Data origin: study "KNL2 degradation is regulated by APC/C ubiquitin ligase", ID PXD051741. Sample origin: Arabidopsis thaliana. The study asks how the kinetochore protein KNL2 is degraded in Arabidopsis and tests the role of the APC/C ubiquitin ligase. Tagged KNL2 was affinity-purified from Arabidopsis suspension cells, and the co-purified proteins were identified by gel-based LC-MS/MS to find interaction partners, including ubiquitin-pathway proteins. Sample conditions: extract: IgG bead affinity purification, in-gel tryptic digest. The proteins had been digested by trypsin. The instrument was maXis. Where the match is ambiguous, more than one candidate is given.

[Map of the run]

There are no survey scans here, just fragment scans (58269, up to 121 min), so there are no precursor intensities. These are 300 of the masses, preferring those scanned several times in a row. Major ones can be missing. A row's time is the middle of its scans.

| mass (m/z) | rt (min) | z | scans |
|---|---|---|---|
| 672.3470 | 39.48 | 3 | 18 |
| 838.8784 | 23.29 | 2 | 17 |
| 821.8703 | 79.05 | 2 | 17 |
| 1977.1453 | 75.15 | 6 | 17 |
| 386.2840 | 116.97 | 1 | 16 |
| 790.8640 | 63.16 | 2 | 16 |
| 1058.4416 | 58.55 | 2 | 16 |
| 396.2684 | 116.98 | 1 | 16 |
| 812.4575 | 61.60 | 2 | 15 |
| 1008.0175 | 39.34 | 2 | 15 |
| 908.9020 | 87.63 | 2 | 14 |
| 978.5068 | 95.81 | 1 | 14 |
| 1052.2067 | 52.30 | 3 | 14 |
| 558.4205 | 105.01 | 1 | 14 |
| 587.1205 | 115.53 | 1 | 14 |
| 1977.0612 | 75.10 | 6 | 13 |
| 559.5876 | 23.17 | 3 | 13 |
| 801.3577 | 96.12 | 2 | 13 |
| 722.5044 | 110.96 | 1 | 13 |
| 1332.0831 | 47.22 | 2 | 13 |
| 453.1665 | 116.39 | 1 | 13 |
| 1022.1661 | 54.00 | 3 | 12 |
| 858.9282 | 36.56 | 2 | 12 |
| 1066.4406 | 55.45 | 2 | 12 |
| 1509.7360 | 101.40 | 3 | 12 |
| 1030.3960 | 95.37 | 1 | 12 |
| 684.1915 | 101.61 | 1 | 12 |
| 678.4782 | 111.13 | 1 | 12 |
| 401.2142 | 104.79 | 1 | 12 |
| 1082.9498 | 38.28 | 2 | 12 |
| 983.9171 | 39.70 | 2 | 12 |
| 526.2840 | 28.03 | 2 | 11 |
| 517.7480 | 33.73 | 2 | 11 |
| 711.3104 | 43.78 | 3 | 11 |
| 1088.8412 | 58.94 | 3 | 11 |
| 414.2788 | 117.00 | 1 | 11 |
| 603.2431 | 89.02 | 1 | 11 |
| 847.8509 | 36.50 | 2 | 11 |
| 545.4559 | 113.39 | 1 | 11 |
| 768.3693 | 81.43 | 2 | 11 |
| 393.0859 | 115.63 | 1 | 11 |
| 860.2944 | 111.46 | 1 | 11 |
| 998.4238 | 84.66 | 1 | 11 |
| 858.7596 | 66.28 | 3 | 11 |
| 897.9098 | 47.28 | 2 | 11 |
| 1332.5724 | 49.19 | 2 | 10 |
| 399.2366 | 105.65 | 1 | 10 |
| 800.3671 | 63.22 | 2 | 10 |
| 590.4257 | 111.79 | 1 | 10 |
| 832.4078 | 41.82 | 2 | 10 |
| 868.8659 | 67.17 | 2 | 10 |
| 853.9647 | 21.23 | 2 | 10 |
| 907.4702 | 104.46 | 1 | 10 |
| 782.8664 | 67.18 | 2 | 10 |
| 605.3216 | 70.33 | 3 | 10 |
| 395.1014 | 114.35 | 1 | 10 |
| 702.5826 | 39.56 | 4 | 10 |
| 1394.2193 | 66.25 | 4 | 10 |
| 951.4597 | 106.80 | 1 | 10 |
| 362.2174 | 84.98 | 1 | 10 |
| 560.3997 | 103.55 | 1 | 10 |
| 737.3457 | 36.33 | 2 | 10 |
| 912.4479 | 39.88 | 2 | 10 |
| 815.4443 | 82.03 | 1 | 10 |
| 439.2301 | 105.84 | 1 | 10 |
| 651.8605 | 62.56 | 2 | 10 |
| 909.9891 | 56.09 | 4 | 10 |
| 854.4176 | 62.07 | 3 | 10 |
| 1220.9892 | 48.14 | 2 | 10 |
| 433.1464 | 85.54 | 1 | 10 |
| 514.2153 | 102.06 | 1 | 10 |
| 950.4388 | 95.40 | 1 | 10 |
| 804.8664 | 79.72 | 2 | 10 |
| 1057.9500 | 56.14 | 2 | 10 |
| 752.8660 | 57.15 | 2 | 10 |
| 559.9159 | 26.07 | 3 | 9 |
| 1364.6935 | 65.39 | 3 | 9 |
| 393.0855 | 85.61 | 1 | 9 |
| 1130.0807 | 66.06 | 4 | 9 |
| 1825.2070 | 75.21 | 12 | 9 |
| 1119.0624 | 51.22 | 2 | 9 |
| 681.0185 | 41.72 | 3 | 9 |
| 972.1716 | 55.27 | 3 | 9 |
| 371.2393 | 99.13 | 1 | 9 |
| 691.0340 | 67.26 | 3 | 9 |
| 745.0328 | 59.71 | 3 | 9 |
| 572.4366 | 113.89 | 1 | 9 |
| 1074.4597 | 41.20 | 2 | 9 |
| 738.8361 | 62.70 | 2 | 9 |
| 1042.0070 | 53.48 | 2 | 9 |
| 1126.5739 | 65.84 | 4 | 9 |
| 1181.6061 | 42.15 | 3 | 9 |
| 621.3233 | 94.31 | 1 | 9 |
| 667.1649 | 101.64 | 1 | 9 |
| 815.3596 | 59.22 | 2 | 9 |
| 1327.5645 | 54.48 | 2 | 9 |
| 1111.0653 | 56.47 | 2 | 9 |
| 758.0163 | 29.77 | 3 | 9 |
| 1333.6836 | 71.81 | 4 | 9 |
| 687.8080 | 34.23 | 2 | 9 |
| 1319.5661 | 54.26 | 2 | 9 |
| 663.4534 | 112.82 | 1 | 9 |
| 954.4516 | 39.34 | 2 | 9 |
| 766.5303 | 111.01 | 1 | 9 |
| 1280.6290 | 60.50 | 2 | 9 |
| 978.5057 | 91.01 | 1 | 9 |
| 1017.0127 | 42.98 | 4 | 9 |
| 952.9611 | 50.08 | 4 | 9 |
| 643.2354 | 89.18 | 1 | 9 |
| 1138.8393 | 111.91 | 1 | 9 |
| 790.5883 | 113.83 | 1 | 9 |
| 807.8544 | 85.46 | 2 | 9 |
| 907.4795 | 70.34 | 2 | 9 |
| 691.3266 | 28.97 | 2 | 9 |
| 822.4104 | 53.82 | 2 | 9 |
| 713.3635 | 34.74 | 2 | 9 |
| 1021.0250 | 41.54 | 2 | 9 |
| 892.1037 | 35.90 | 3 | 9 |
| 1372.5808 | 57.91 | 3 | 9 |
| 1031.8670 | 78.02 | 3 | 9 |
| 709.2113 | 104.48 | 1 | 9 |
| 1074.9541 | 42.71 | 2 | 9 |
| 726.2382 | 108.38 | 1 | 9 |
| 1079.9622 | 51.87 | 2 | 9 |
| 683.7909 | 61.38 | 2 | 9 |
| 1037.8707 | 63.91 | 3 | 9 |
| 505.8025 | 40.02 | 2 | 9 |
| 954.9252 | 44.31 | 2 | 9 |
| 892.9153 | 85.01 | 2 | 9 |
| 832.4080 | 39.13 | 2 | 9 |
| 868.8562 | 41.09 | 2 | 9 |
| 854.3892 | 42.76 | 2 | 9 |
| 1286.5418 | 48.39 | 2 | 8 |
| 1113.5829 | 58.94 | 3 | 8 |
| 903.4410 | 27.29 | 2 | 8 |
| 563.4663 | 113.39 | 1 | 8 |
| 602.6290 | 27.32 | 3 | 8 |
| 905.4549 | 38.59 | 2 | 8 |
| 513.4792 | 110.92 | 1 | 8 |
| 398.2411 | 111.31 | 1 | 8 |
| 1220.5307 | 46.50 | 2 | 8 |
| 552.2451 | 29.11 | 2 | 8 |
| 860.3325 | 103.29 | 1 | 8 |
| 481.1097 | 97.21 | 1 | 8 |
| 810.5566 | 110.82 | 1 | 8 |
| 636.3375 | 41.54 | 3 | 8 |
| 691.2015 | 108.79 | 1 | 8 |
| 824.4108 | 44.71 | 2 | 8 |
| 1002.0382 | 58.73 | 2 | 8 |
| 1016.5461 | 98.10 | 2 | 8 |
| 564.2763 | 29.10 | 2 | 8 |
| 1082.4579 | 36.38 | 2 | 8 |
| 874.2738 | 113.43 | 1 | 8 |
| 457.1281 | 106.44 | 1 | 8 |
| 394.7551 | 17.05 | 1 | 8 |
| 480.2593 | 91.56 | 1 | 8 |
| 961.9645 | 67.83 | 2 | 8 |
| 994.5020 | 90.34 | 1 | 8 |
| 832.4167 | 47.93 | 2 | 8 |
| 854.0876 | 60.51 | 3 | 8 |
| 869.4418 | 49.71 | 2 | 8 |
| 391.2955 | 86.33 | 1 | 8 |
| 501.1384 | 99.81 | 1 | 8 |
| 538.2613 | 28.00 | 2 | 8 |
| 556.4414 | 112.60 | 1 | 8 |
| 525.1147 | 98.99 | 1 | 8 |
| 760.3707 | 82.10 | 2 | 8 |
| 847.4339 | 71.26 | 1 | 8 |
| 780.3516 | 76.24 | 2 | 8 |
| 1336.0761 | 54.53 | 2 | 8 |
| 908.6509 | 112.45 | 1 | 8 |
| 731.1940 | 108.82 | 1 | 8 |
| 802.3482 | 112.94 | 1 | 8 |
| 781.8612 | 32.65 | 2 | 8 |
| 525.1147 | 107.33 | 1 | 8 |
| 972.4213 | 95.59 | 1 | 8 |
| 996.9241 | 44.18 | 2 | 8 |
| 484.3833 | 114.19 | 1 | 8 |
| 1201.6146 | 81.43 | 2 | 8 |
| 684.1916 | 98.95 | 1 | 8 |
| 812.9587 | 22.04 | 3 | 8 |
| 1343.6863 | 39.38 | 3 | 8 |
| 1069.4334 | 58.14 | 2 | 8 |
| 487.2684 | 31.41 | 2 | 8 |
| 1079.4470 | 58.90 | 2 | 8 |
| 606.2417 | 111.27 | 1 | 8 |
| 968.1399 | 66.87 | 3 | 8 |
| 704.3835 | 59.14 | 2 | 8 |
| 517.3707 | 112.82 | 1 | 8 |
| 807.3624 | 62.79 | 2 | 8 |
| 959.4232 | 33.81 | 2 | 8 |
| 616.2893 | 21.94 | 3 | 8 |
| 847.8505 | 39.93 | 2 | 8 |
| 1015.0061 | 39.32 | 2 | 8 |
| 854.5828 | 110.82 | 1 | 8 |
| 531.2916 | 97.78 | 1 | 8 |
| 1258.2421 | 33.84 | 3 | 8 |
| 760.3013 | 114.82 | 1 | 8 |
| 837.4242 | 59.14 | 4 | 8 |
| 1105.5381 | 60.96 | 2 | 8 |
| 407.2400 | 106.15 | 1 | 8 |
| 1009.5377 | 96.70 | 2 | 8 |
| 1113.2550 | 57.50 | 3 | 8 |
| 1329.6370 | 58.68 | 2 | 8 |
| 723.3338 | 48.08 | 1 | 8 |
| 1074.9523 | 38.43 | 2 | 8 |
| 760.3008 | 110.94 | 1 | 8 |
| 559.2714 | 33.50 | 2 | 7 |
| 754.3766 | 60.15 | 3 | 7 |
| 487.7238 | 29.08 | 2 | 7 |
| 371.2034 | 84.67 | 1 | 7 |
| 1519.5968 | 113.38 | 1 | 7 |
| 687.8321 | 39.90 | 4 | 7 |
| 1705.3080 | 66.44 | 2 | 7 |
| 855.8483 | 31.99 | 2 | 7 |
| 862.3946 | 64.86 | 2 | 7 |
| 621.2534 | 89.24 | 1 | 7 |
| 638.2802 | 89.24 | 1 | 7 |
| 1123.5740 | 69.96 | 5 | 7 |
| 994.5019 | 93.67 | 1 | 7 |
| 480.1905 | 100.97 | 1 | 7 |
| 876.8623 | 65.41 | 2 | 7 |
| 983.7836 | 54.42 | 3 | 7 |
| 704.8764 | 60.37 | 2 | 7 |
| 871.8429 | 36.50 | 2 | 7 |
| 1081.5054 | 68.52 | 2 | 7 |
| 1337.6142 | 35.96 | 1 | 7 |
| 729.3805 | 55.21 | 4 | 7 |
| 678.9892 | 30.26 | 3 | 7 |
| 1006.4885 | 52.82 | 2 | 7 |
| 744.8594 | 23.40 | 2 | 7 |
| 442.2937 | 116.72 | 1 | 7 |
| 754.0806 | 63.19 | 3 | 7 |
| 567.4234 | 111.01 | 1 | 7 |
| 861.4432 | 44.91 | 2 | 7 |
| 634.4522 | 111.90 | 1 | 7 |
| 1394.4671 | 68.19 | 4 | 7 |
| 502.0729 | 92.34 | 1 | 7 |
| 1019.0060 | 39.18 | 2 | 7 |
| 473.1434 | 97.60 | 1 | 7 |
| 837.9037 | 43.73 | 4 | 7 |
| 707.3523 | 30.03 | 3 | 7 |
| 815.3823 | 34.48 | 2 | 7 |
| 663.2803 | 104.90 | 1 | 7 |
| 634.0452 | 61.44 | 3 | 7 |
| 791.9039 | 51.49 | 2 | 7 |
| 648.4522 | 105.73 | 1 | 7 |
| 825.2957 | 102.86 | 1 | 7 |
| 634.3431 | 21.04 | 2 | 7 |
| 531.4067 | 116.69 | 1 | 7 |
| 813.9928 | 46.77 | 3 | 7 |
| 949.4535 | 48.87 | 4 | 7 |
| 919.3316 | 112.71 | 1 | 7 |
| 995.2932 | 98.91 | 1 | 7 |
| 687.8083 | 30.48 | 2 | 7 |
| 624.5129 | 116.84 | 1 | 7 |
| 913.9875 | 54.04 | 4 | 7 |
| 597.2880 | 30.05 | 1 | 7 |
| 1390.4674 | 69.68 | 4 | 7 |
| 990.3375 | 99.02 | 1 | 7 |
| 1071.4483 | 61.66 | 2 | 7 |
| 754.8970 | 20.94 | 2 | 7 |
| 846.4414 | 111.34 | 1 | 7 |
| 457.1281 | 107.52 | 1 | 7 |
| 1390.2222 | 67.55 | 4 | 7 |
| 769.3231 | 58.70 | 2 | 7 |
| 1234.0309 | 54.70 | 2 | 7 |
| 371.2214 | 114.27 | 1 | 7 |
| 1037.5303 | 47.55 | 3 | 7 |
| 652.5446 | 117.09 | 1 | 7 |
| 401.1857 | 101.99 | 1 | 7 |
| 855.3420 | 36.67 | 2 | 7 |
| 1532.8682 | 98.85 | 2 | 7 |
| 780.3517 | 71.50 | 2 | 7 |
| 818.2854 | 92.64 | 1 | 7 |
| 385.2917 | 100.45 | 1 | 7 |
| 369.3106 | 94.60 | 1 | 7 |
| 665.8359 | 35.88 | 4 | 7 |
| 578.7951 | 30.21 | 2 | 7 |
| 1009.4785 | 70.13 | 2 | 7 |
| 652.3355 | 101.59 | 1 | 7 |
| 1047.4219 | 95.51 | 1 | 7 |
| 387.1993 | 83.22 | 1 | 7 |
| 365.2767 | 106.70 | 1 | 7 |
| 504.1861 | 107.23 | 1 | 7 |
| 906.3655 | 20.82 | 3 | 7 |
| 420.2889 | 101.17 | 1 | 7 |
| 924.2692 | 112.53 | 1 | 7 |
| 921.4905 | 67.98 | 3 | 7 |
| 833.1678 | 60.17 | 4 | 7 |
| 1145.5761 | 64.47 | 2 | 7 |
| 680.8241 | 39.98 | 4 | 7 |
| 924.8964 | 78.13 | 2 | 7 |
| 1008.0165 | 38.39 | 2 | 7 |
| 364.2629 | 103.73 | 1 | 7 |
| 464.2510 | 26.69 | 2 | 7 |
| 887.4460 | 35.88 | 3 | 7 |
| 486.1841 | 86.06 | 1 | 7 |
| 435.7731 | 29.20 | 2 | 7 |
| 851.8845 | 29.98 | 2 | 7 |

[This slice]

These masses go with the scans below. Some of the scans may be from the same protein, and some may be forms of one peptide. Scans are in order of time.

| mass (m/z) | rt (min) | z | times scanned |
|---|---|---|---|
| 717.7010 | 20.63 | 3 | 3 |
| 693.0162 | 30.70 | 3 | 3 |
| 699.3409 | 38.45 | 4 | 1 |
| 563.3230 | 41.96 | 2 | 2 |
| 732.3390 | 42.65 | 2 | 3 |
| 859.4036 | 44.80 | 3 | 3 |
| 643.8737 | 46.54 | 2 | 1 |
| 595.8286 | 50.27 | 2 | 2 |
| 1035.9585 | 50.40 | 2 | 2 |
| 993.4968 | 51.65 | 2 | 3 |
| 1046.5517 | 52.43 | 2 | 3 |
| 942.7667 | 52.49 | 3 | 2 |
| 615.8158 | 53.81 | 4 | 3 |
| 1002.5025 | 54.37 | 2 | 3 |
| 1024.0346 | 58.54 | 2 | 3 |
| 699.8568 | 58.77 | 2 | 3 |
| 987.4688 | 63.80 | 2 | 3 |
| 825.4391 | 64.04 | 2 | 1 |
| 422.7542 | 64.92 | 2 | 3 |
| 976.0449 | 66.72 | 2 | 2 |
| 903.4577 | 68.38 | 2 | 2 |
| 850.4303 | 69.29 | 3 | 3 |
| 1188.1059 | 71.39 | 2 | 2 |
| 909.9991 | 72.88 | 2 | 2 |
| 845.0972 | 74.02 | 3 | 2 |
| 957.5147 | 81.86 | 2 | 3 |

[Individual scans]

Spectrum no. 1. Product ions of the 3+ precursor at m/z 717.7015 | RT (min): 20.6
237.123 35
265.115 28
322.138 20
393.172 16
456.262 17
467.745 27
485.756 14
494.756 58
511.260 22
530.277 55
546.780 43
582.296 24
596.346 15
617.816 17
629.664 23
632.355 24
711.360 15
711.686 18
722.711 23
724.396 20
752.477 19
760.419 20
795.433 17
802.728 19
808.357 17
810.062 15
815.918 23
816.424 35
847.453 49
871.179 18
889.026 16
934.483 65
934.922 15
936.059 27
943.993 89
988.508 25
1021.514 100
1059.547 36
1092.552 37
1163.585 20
Interpreted peaks:
237.123,a_2
265.115,b_2
322.138,b_3
393.172,b_4
467.745,y_8 2+
485.756,b_10-H2O 2+
494.756,b_10 2+
511.260,y_9 2+
530.277,b_11 2+
546.780,y_10 2+
582.296,y_11 2+
617.816,y_12 2+
629.664,y_19 3+
632.355,y_5
760.419,y_6
815.918,y_16 2+
816.424,y_16 2+ isotope
847.453,y_7
934.483,y_8
943.993,y_19 2+
988.508,b_10
1021.514,y_9
1059.547,b_11
1092.552,y_10
1163.585,y_11
Peptide: TYGAKPIEGAAASSSQEEVKK (0.99)

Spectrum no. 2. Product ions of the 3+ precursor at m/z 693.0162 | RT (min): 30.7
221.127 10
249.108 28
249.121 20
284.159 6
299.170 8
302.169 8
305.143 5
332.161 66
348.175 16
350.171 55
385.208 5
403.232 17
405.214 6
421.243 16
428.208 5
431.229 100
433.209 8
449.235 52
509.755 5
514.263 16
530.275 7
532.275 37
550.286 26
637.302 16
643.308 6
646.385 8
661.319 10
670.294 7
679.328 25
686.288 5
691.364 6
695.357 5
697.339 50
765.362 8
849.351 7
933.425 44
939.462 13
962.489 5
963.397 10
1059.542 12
Interpreted peaks:
509.755,b_10 2+
530.275,y_10 2+
646.385,y_6
962.489,y_9
1059.542,y_10
Peptide: TPGNLVHGNQPDNSSLTIGR (0.60)

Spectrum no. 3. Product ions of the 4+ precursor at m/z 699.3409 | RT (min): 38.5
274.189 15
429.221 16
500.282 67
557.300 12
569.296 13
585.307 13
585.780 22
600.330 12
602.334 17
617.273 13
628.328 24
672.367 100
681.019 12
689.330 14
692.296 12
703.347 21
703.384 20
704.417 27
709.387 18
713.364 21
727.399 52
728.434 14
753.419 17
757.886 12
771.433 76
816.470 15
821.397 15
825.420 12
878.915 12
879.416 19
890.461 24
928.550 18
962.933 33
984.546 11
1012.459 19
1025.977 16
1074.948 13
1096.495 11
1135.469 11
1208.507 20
Interpreted peaks:
274.189,y_2
500.282,y_4
628.328,b_6
672.367,y_6
709.387,b_7-H2O
727.399,b_7
753.419,y_7-H2O
771.433,y_7
879.416,y_16 2+
890.461,b_8
962.933,b_17 2+
984.546,y_9
1012.459,b_18 2+
1025.977,y_18-NH3 2+
Peptide: SKEPSVVYFDEGDNKDNVVATPEVR (0.90)

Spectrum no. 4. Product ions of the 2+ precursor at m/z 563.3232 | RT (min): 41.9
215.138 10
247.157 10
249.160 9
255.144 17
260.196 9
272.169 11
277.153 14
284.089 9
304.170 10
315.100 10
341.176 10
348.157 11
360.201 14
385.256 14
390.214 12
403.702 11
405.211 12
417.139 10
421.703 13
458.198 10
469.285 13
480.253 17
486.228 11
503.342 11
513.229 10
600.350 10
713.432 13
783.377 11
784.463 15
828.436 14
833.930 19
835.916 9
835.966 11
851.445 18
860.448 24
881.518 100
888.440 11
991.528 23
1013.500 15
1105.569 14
Interpreted peaks:
255.144,y_2-NH3
272.169,y_2
385.256,y_3
600.350,y_5
713.432,y_6
784.463,y_7
881.518,y_8
Peptide: FPPALQSIPR (0.99)

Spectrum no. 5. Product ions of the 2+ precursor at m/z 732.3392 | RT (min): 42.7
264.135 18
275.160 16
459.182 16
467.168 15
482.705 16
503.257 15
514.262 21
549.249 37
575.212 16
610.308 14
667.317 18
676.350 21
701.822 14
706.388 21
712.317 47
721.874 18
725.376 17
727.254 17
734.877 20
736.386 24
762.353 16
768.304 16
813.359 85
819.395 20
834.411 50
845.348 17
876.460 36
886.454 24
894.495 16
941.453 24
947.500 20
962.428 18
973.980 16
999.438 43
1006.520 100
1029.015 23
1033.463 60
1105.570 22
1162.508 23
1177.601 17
Interpreted peaks:
762.353,y_6
962.428,y_8
1033.463,y_9
1162.508,y_10
Peptide: TSLEAEAYASYMK (0.90)
Probably co-isolated: ANVAGTLTLADVC(+57.02)R, 2+, precursor 730.88. Ions: b_6 514.262, y_4 549.249, y_7 834.411, y_8 947.500, y_10 1105.570

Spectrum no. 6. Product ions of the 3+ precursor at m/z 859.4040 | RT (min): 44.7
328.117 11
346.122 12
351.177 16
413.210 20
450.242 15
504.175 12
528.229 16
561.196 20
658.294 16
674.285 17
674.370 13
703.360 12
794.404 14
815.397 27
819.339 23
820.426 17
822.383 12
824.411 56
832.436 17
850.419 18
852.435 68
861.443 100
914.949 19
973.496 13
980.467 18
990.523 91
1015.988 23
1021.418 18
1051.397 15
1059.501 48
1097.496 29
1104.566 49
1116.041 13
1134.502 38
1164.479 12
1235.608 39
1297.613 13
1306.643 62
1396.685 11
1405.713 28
Interpreted peaks:
328.117,b_3-H2O
346.122,b_3
528.229,b_5-H2O
850.419,y_15 2+
914.949,y_16 2+
980.467,y_17 2+
1015.988,y_18 2+
1059.501,y_19 2+
1116.041,y_20 2+
Peptide: ESEISAMEIDDPKSESSDQILPR (0.90)

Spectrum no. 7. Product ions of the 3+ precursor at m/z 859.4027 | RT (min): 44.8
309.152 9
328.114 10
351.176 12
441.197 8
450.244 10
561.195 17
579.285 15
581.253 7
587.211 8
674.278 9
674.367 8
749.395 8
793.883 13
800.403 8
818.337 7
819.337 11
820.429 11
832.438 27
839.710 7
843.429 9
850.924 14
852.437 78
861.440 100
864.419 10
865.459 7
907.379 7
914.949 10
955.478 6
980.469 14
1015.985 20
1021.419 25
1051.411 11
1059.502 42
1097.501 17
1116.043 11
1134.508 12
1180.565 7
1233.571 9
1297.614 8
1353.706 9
The same precursor as scan 6 and at about the same time. Shared peaks include scan 6's y_16 2+, y_17 2+, y_18 2+, y_19 2+ and y_20 2+.
Interpreted peaks:
328.114,b_3-H2O
441.197,b_4-H2O
793.883,y_14 2+
914.949,y_16 2+
980.469,y_17 2+
1015.985,y_18 2+
1059.502,y_19 2+
1116.043,y_20 2+
1180.565,y_21 2+
Peptide: ESEISAMEIDDPKSESSDQILPR (0.90)

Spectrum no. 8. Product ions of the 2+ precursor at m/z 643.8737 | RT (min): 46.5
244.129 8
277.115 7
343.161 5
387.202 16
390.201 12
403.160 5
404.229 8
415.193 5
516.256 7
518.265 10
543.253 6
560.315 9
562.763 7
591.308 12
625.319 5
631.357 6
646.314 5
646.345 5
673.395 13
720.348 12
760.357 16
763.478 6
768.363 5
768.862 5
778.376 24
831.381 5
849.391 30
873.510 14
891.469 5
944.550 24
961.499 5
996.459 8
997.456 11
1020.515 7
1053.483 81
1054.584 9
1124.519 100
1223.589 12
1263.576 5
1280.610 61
Interpreted peaks:
244.129,b_3
560.315,y_5
673.395,y_6
873.510,y_8
944.550,y_9
Peptide: SGVVASLIAVSQR (0.90)

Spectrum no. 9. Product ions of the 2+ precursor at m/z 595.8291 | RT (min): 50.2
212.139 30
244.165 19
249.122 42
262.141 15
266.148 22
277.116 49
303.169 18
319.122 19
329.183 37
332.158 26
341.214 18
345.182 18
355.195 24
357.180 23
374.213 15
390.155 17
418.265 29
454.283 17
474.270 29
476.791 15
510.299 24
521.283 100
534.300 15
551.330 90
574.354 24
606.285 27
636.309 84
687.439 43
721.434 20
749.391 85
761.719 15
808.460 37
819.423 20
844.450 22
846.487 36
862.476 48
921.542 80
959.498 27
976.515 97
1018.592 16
Interpreted peaks:
329.183,b_3
374.213,y_4
521.283,y_5
636.309,y_6
749.391,y_7
862.476,y_8
959.498,y_9-NH3
976.515,y_9
Peptide: TINLIDFGAAR (0.99)
Probably co-isolated: GIPAYLGVLGTK, 2+, precursor 594.85. Ions: y_4 418.265, y_6 574.354, y_7 687.439, y_9 921.542, y_10 1018.592

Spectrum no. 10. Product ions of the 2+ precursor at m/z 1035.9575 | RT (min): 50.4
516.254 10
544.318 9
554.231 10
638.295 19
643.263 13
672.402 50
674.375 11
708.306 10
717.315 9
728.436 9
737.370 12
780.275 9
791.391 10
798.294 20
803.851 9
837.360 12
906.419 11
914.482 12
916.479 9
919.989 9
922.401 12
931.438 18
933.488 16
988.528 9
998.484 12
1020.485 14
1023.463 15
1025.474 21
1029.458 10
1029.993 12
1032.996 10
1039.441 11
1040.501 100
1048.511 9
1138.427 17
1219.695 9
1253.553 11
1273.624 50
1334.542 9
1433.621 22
Interpreted peaks:
554.231,b_4
638.295,y_7
737.370,y_8
780.275,b_6-H2O
798.294,b_6
933.488,y_10
1048.511,y_11
1138.427,b_9
1273.624,y_13
1334.542,b_11
1433.621,b_12
Peptide: YQFDDEPQDPVVATSSVSS (0.90)

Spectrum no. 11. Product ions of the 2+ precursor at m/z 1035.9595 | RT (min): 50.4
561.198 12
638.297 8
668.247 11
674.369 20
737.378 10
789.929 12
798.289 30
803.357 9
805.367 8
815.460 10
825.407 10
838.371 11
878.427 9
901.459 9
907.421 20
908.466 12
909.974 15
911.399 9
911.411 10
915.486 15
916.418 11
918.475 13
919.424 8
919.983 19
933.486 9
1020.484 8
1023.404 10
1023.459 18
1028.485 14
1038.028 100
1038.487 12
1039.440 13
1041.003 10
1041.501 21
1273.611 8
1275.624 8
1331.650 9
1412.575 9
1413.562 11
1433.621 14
The same precursor as scan 10 and at about the same time. The peaks in common include scan 10's b_6, b_12, y_7, y_8, y_10 and y_13.
Interpreted peaks:
638.297,y_7
737.378,y_8
798.289,b_6
915.486,y_10-H2O
933.486,y_10
1023.404,b_8
1273.611,y_13
1433.621,b_12
Peptide: YQFDDEPQDPVVATSSVSS (0.90)

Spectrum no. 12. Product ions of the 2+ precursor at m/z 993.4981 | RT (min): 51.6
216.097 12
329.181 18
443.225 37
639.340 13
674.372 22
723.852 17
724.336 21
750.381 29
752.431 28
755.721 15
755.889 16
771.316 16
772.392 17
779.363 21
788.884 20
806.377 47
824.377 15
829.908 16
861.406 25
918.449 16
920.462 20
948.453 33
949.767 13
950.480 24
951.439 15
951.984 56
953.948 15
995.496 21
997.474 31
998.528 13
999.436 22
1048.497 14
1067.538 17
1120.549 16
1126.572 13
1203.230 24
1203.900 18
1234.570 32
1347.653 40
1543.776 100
Interpreted peaks:
216.097,b_2
329.181,b_3
443.225,b_4
639.340,b_6
752.431,b_7
772.392,y_14 2+
806.377,y_7
1048.497,y_9
1067.538,b_10
1234.570,y_11
1347.653,y_12
1543.776,y_14
Peptide: SQLNPVLDAELGSNWQSK (0.99)

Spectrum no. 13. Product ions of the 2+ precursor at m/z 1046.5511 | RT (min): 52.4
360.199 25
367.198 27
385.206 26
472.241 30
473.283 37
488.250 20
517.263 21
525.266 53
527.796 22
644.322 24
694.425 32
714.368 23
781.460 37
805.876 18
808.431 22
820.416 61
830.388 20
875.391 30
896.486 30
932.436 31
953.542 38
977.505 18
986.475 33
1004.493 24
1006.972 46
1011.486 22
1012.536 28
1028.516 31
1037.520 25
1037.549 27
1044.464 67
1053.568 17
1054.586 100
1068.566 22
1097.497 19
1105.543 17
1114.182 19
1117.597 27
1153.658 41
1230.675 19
Interpreted peaks:
360.199,y_3
473.283,y_4
1037.549,prec-H2O 2+
1117.597,y_11
1230.675,y_12
Peptide: LQTQYDLLTGQSSALIQGR (0.60)

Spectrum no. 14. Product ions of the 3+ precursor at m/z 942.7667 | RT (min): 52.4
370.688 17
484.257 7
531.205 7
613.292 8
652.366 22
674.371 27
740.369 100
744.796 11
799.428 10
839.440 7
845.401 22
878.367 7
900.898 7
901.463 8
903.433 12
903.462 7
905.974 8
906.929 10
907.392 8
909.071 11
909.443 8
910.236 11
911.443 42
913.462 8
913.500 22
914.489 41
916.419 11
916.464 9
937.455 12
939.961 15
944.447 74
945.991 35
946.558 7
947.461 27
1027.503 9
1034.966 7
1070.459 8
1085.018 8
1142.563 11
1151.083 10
Interpreted peaks:
370.688,y_8 2+
652.366,b_7
740.369,y_8
799.428,b_8
839.440,y_9
1027.503,y_11
Peptide: GPVEGVIFTDYGTDM(+15.99)GSGSTVPGDPAGAR (0.60)

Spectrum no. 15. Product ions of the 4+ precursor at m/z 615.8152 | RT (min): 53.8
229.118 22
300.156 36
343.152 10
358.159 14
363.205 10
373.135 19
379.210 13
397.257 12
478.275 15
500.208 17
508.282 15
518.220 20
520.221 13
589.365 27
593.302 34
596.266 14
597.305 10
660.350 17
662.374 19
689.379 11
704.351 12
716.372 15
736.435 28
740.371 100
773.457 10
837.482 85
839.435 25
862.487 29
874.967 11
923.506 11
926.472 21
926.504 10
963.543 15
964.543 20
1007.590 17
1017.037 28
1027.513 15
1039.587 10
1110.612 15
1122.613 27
Interpreted peaks:
358.159,int IED
363.205,int PPPA
373.135,b_4-NH3
397.257,y_3
500.208,b_5-H2O
508.282,y_4-NH3
518.220,b_5
662.374,y_5
862.487,y_7
874.967,y_15 2+
923.506,y_16 2+
963.543,y_8
1110.612,y_9
Peptide: TSNSQPPPAIEDLFTSLHQHIK (0.90)
Probably co-isolated: SDTSVFDVFGR, 2+, precursor 615.29. Ions: y_3 379.210, y_4 478.275, y_5 593.302, y_6 740.371, y_8 926.472

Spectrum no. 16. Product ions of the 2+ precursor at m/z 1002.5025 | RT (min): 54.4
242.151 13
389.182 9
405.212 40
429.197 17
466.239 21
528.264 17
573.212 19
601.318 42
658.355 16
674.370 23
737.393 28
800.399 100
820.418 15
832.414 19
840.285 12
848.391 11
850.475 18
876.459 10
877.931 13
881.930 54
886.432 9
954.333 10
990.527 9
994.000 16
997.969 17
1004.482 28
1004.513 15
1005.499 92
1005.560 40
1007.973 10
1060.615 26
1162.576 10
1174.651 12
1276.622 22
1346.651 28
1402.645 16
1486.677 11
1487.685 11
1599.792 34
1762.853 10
Interpreted peaks:
242.151,b_2
389.182,int QYP
405.212,b_3
658.355,b_6
800.399,y_15 2+
832.414,y_7
881.930,y_16 2+
1346.651,y_12
1599.792,y_15
1762.853,y_16
Peptide: IQYPGVANSIESDIENVR (0.60)

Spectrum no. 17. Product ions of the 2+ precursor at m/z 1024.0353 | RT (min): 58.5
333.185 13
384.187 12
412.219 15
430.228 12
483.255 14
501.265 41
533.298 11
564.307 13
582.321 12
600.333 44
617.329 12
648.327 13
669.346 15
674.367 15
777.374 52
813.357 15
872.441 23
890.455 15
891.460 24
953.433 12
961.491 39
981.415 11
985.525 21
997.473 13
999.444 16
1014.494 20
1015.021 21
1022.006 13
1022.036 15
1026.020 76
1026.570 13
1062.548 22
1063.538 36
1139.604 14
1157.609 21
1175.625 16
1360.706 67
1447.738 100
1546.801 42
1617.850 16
Interpreted peaks:
333.185,y_3
412.219,b_5-H2O
430.228,b_5
483.255,b_6-H2O
501.265,b_6
533.298,y_5
582.321,b_7-H2O
600.333,b_7
648.327,y_6
669.346,b_8-H2O
777.374,y_7
872.441,b_10
890.455,y_8
961.491,y_9
985.525,b_11
1015.021,prec-H2O 2+
1062.548,y_10
1139.604,b_13-H2O
1157.609,b_13
1175.625,y_11
1360.706,y_13
1447.738,y_14
1546.801,y_15
1617.850,y_16
Peptide: VAATSAVSGQITAIEDSLSAR (0.99)

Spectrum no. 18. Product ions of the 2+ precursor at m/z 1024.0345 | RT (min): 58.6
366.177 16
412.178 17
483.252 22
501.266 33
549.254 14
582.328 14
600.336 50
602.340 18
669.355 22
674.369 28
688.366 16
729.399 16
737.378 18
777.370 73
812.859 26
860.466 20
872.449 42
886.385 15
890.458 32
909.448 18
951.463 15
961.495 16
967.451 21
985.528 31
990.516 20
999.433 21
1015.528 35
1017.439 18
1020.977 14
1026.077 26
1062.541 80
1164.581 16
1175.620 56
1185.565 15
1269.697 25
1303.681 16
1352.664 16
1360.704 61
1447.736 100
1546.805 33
Same precursor as scan 17 and at about the same time. Recurring here: that scan's y_7, y_8, y_9, y_10, y_11, y_13, y_14 and y_15.
Interpreted peaks:
483.252,b_6-H2O
501.266,b_6
582.328,b_7-H2O
600.336,b_7
669.355,b_8-H2O
777.370,y_7
872.449,b_10
890.458,y_8
961.495,y_9
985.528,b_11
1015.528,prec-NH3 2+
1062.541,y_10
1175.620,y_11
1303.681,y_12
1360.704,y_13
1447.736,y_14
1546.805,y_15
Peptide: VAATSAVSGQITAIEDSLSAR (0.90)

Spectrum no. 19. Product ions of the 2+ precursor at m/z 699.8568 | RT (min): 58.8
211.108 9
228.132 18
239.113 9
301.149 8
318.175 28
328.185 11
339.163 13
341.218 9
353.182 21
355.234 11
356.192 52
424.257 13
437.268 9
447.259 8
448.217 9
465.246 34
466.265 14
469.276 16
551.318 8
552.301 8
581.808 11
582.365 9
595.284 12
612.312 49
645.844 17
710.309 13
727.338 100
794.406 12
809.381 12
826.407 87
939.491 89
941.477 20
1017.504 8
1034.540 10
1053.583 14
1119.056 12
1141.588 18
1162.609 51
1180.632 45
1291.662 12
Interpreted peaks:
794.406,y_7
941.477,y_8
1141.588,y_10
Peptide: WASLFSSLC(+57.02)SIK (0.90)

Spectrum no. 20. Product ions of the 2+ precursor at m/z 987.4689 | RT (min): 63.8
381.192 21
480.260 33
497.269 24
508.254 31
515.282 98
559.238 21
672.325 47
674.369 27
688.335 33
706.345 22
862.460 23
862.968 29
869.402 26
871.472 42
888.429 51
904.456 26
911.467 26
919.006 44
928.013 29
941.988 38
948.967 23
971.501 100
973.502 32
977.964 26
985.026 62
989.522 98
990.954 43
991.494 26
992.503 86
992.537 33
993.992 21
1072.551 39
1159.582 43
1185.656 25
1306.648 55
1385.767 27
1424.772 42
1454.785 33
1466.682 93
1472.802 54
Interpreted peaks:
480.260,a_5
508.254,b_5
971.501,y_9
1072.551,y_10
1159.582,y_11
1306.648,y_12
1466.682,y_13
Peptide: GFGFVC(+57.02)FSTPEEAIDAVK (0.90)

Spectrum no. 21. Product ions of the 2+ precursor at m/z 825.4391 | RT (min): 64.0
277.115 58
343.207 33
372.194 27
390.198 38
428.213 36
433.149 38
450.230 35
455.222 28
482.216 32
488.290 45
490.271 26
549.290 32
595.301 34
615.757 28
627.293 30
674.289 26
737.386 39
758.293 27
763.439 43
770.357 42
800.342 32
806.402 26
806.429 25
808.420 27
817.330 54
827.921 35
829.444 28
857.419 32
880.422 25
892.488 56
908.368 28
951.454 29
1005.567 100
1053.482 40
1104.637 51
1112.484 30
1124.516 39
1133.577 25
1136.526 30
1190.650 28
Interpreted peaks:
433.149,b_4
627.293,b_6-H2O
763.439,y_6
892.488,y_7
1005.567,y_8
1104.637,y_9
Peptide: DTDTLVLEAQILYR (0.90)

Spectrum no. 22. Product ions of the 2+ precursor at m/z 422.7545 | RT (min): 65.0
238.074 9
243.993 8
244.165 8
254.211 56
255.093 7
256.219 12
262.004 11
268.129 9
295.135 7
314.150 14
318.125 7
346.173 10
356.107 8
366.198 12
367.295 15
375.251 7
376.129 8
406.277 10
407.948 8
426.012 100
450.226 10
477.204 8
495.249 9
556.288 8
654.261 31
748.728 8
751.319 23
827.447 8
Interpreted peaks: none made
Peptide: unknown

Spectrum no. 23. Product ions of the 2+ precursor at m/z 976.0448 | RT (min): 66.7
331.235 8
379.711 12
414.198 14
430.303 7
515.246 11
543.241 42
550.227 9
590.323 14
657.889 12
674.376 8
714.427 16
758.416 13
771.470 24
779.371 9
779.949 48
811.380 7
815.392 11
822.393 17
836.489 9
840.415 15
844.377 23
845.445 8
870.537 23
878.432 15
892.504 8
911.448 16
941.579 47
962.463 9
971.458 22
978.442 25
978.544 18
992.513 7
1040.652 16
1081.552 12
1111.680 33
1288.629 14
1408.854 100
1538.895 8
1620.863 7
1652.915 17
Interpreted peaks:
331.235,y_3
414.198,b_4
430.303,y_4
515.246,a_5
543.241,b_5
771.470,y_7
822.393,b_8-H2O
840.415,b_8
870.537,y_8
911.448,b_9
941.579,y_9
992.513,b_10-H2O
1040.652,y_10
1081.552,b_11
1111.680,y_11
1408.854,y_14
1620.863,b_16
1652.915,y_16
Peptide: NLADEPSLAVAVNNLVALK (0.99)

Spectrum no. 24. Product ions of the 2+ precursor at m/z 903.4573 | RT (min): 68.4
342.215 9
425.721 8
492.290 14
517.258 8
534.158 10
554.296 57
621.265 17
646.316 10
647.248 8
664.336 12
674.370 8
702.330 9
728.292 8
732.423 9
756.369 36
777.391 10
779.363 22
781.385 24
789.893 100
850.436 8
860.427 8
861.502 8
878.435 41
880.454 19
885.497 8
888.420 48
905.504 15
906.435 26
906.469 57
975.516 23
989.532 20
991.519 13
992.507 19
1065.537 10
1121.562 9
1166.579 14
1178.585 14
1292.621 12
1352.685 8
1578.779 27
Interpreted peaks:
781.385,y_6
789.893,y_14 2+
880.454,y_7
1065.537,y_9
1166.579,y_10
1352.685,y_12
1578.779,y_14
Peptide: NLPESVTNAVLQDMFK (0.90)

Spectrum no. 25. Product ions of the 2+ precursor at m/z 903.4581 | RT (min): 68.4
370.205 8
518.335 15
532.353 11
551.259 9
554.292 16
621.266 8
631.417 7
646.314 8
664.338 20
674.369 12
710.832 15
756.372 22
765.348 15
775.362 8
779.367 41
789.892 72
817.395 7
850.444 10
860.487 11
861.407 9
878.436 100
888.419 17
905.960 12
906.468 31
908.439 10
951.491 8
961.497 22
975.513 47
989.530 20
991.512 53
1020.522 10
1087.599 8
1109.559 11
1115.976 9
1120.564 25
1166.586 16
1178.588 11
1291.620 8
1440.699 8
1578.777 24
The same precursor as scan 24 and at about the same time. The peaks in common include scan 24's y_10, y_14 and y_14 2+.
Interpreted peaks:
789.892,y_14 2+
908.439,b_9-H2O
951.491,y_8
1166.586,y_10
1578.777,y_14
Peptide: NLPESVTNAVLQDMFK (0.60)

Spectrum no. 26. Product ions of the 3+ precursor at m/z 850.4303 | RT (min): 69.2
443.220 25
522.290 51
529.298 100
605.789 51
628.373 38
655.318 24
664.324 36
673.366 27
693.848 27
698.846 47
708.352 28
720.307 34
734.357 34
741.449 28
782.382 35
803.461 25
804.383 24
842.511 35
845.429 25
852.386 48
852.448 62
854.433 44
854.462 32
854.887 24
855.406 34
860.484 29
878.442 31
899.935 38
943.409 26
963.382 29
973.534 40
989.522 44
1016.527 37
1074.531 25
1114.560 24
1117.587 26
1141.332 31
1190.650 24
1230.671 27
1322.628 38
Interpreted peaks:
443.220,b_4
522.290,y_4
782.382,y_14 2+
803.461,y_7
855.406,b_8-H2O
860.484,y_8
989.522,y_9
1114.560,b_10
1322.628,y_12
Peptide: SNLQTSELLQIGEM(+15.99)EGPALDLFK (0.90)

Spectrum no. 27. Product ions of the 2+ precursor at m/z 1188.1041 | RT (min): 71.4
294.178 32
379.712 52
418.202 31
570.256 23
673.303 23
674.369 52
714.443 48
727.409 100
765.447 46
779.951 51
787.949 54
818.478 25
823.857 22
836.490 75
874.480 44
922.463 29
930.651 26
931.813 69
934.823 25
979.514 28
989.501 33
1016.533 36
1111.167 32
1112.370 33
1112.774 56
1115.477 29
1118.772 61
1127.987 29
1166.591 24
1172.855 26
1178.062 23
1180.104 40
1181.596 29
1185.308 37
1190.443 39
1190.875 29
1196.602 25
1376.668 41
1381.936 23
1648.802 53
Interpreted peaks:
418.202,y_3
727.409,y_6
765.447,b_7
818.478,b_8-H2O
836.490,b_8
874.480,y_7
989.501,y_8
1376.668,y_11
1648.802,b_14
Peptide: NPIVLDLAYNC(+57.02)IDFPVIENR (0.90)

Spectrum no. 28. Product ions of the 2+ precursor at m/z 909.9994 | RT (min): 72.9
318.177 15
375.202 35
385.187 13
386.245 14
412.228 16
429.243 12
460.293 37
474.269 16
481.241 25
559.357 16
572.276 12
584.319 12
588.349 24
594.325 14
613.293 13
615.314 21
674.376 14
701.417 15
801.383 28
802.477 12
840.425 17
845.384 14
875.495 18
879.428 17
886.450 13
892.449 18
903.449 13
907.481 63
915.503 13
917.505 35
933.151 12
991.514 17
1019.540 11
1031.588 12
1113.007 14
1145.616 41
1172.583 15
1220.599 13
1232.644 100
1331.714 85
Interpreted peaks:
318.177,b_3
375.202,b_4
588.349,y_6
674.376,b_7
802.477,y_8
917.505,y_9
1145.616,y_11
1232.644,y_12
1331.714,y_13
Peptide: GLFGIVSDIDTLSGGIVR (0.99)

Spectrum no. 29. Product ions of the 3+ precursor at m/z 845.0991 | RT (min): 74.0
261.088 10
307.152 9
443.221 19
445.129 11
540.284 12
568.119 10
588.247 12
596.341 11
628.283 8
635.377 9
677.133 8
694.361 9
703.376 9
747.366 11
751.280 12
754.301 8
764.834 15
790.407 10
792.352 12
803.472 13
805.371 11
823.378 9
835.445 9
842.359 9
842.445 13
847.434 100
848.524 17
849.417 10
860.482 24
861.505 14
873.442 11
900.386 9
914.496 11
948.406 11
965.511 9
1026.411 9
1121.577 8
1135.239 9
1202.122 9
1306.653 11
Compared with scan 26, this peptide measures about 15.99 Da lighter. Shared peaks include that scan's b_4, y_7 and y_8. Shifted by that mass: that scan's y_12 to 1306.653.
Interpreted peaks:
443.221,b_4
635.377,y_5
803.472,y_7
860.482,y_8
873.442,b_8
1306.653,y_12
Peptide: SNLQTSELLQIGEMEGPALDLFK (0.90)

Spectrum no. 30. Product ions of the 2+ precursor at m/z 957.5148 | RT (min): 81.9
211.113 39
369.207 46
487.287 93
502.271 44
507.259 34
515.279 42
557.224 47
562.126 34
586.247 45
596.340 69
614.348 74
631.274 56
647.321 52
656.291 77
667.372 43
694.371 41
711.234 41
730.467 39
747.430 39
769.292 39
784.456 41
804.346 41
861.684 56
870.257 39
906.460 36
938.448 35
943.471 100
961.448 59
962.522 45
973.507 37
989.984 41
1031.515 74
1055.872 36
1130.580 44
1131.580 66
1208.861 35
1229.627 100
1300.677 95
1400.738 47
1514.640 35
Interpreted peaks:
487.287,a_6
507.259,y_9-H2O 2+
515.279,b_6
596.340,b_7-H2O
614.348,b_7
631.274,y_5
667.372,b_8-H2O
784.456,b_9
1031.515,y_9
1130.580,y_10
1229.627,y_11
1300.677,y_12
Peptide: IGASSVVAVVSSLISM(+15.99)YSK (0.90)

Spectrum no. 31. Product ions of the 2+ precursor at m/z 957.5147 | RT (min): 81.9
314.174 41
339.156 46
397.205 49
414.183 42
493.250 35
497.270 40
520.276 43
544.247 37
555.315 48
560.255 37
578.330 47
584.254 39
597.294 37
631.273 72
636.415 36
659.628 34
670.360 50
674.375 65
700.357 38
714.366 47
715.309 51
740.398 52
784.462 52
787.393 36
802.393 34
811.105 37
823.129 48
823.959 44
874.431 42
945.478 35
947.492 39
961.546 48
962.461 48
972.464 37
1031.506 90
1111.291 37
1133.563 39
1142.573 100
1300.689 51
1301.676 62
Same precursor as scan 30 and at about the same time. The peaks in common include that scan's b_9, y_5, y_9 and y_12.
Interpreted peaks:
397.205,y_3
497.270,b_6-H2O
544.247,y_4
631.273,y_5
784.462,b_9
1031.506,y_9
1300.689,y_12
Peptide: IGASSVVAVVSSLISM(+15.99)YSK (0.90)

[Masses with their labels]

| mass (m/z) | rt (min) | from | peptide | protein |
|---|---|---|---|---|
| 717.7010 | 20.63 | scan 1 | TYGAKPIEGAAASSSQEEVKK | Signal recognition particle subunit SRP72 (Q9FXD4) |
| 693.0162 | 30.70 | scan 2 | TPGNLVHGNQPDNSSLTIGR (uncertain) | OEP80, if the peptide is right |
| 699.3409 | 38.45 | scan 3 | SKEPSVVYFDEGDNKDNVVATPEVR | ABC1 |
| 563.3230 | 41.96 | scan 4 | FPPALQSIPR | Signal recognition particle subunit SRP68 (A0A178U844) |
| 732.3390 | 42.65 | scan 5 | TSLEAEAYASYMK | Signal recognition particle subunit SRP68 (A0A178U844) |
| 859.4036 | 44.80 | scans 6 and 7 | ESEISAMEIDDPKSESSDQILPR | Signal recognition particle subunit SRP68 (A0A178U844) |
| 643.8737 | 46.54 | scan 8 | SGVVASLIAVSQR | APUM23 |
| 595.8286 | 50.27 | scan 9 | TINLIDFGAAR | ABC1 |
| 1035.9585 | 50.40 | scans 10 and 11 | YQFDDEPQDPVVATSSVSS | ABC1 |
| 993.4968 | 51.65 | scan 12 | SQLNPVLDAELGSNWQSK | ABC1 |
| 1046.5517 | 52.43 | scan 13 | LQTQYDLLTGQSSALIQGR (uncertain) | AUG3, if the peptide is right |
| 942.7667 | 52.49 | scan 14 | GPVEGVIFTDYGTDM(+15.99)GSGSTVPGDPAGAR (uncertain) | OEP80, if the peptide is right |
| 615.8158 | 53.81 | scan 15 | TSNSQPPPAIEDLFTSLHQHIK | Signal recognition particle subunit SRP72 (Q9FXD4) |
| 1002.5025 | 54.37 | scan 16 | IQYPGVANSIESDIENVR (uncertain) | ABC1, if the peptide is right |
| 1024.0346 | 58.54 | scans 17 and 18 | VAATSAVSGQITAIEDSLSAR | AUG3 |
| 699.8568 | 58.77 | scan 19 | WASLFSSLC(+57.02)SIK | Signal recognition particle subunit SRP68 (A0A178U844) |
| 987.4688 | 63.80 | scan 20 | GFGFVC(+57.02)FSTPEEAIDAVK | PAB7 |
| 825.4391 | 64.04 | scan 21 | DTDTLVLEAQILYR | Signal recognition particle subunit SRP72 (Q9FXD4) |
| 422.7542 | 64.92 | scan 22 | unlabelled | - |
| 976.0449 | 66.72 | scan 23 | NLADEPSLAVAVNNLVALK | Signal recognition particle subunit SRP72 (Q9FXD4) |
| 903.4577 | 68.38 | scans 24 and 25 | NLPESVTNAVLQDMFK | PAB7 |
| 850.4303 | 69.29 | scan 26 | SNLQTSELLQIGEM(+15.99)EGPALDLFK | Signal recognition particle subunit SRP68 (A0A178U844) |
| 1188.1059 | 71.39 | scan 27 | NPIVLDLAYNC(+57.02)IDFPVIENR | Signal recognition particle subunit SRP68 (A0A178U844) |
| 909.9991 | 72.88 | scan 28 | GLFGIVSDIDTLSGGIVR | OEP80 |
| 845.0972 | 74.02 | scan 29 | SNLQTSELLQIGEMEGPALDLFK | Signal recognition particle subunit SRP68 (A0A178U844) |
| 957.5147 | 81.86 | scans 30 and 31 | IGASSVVAVVSSLISM(+15.99)YSK | PCMP-H29 |

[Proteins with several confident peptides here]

- Scans 1, 15, 21 and 23: 4 peptides of Signal recognition particle subunit SRP72 (At1g67680, Q9FXD4). These scans cover residues 11-32, 124-137, 272-290 and 547-567 of its 664 residues.
- Scans 3, 9, 10, 11 and 12: 4 peptides of Protein ABC transporter 1, mitochondrial (ABC1, Q9SBB2). These scans cover residues 71-95, 275-292, 467-477 and 605-623 of its 623 residues. Scan 16 may belong here too.
- Scans 4, 5, 6, 7, 19, 26, 27 and 29: 6 peptides of Signal recognition particle subunit SRP68 (AXX17_At5g61470, A0A178U844). These scans cover residues 5-27, 135-146, 151-163, 224-246 and 560-589 of its 605 residues.
- Scans 20 and 24: 2 peptides of Polyadenylate-binding protein 7 (PAB7, Q9ZQA8). These scans cover residues 118-133 and 345-362 of its 609 residues. Scan 25 may belong here too.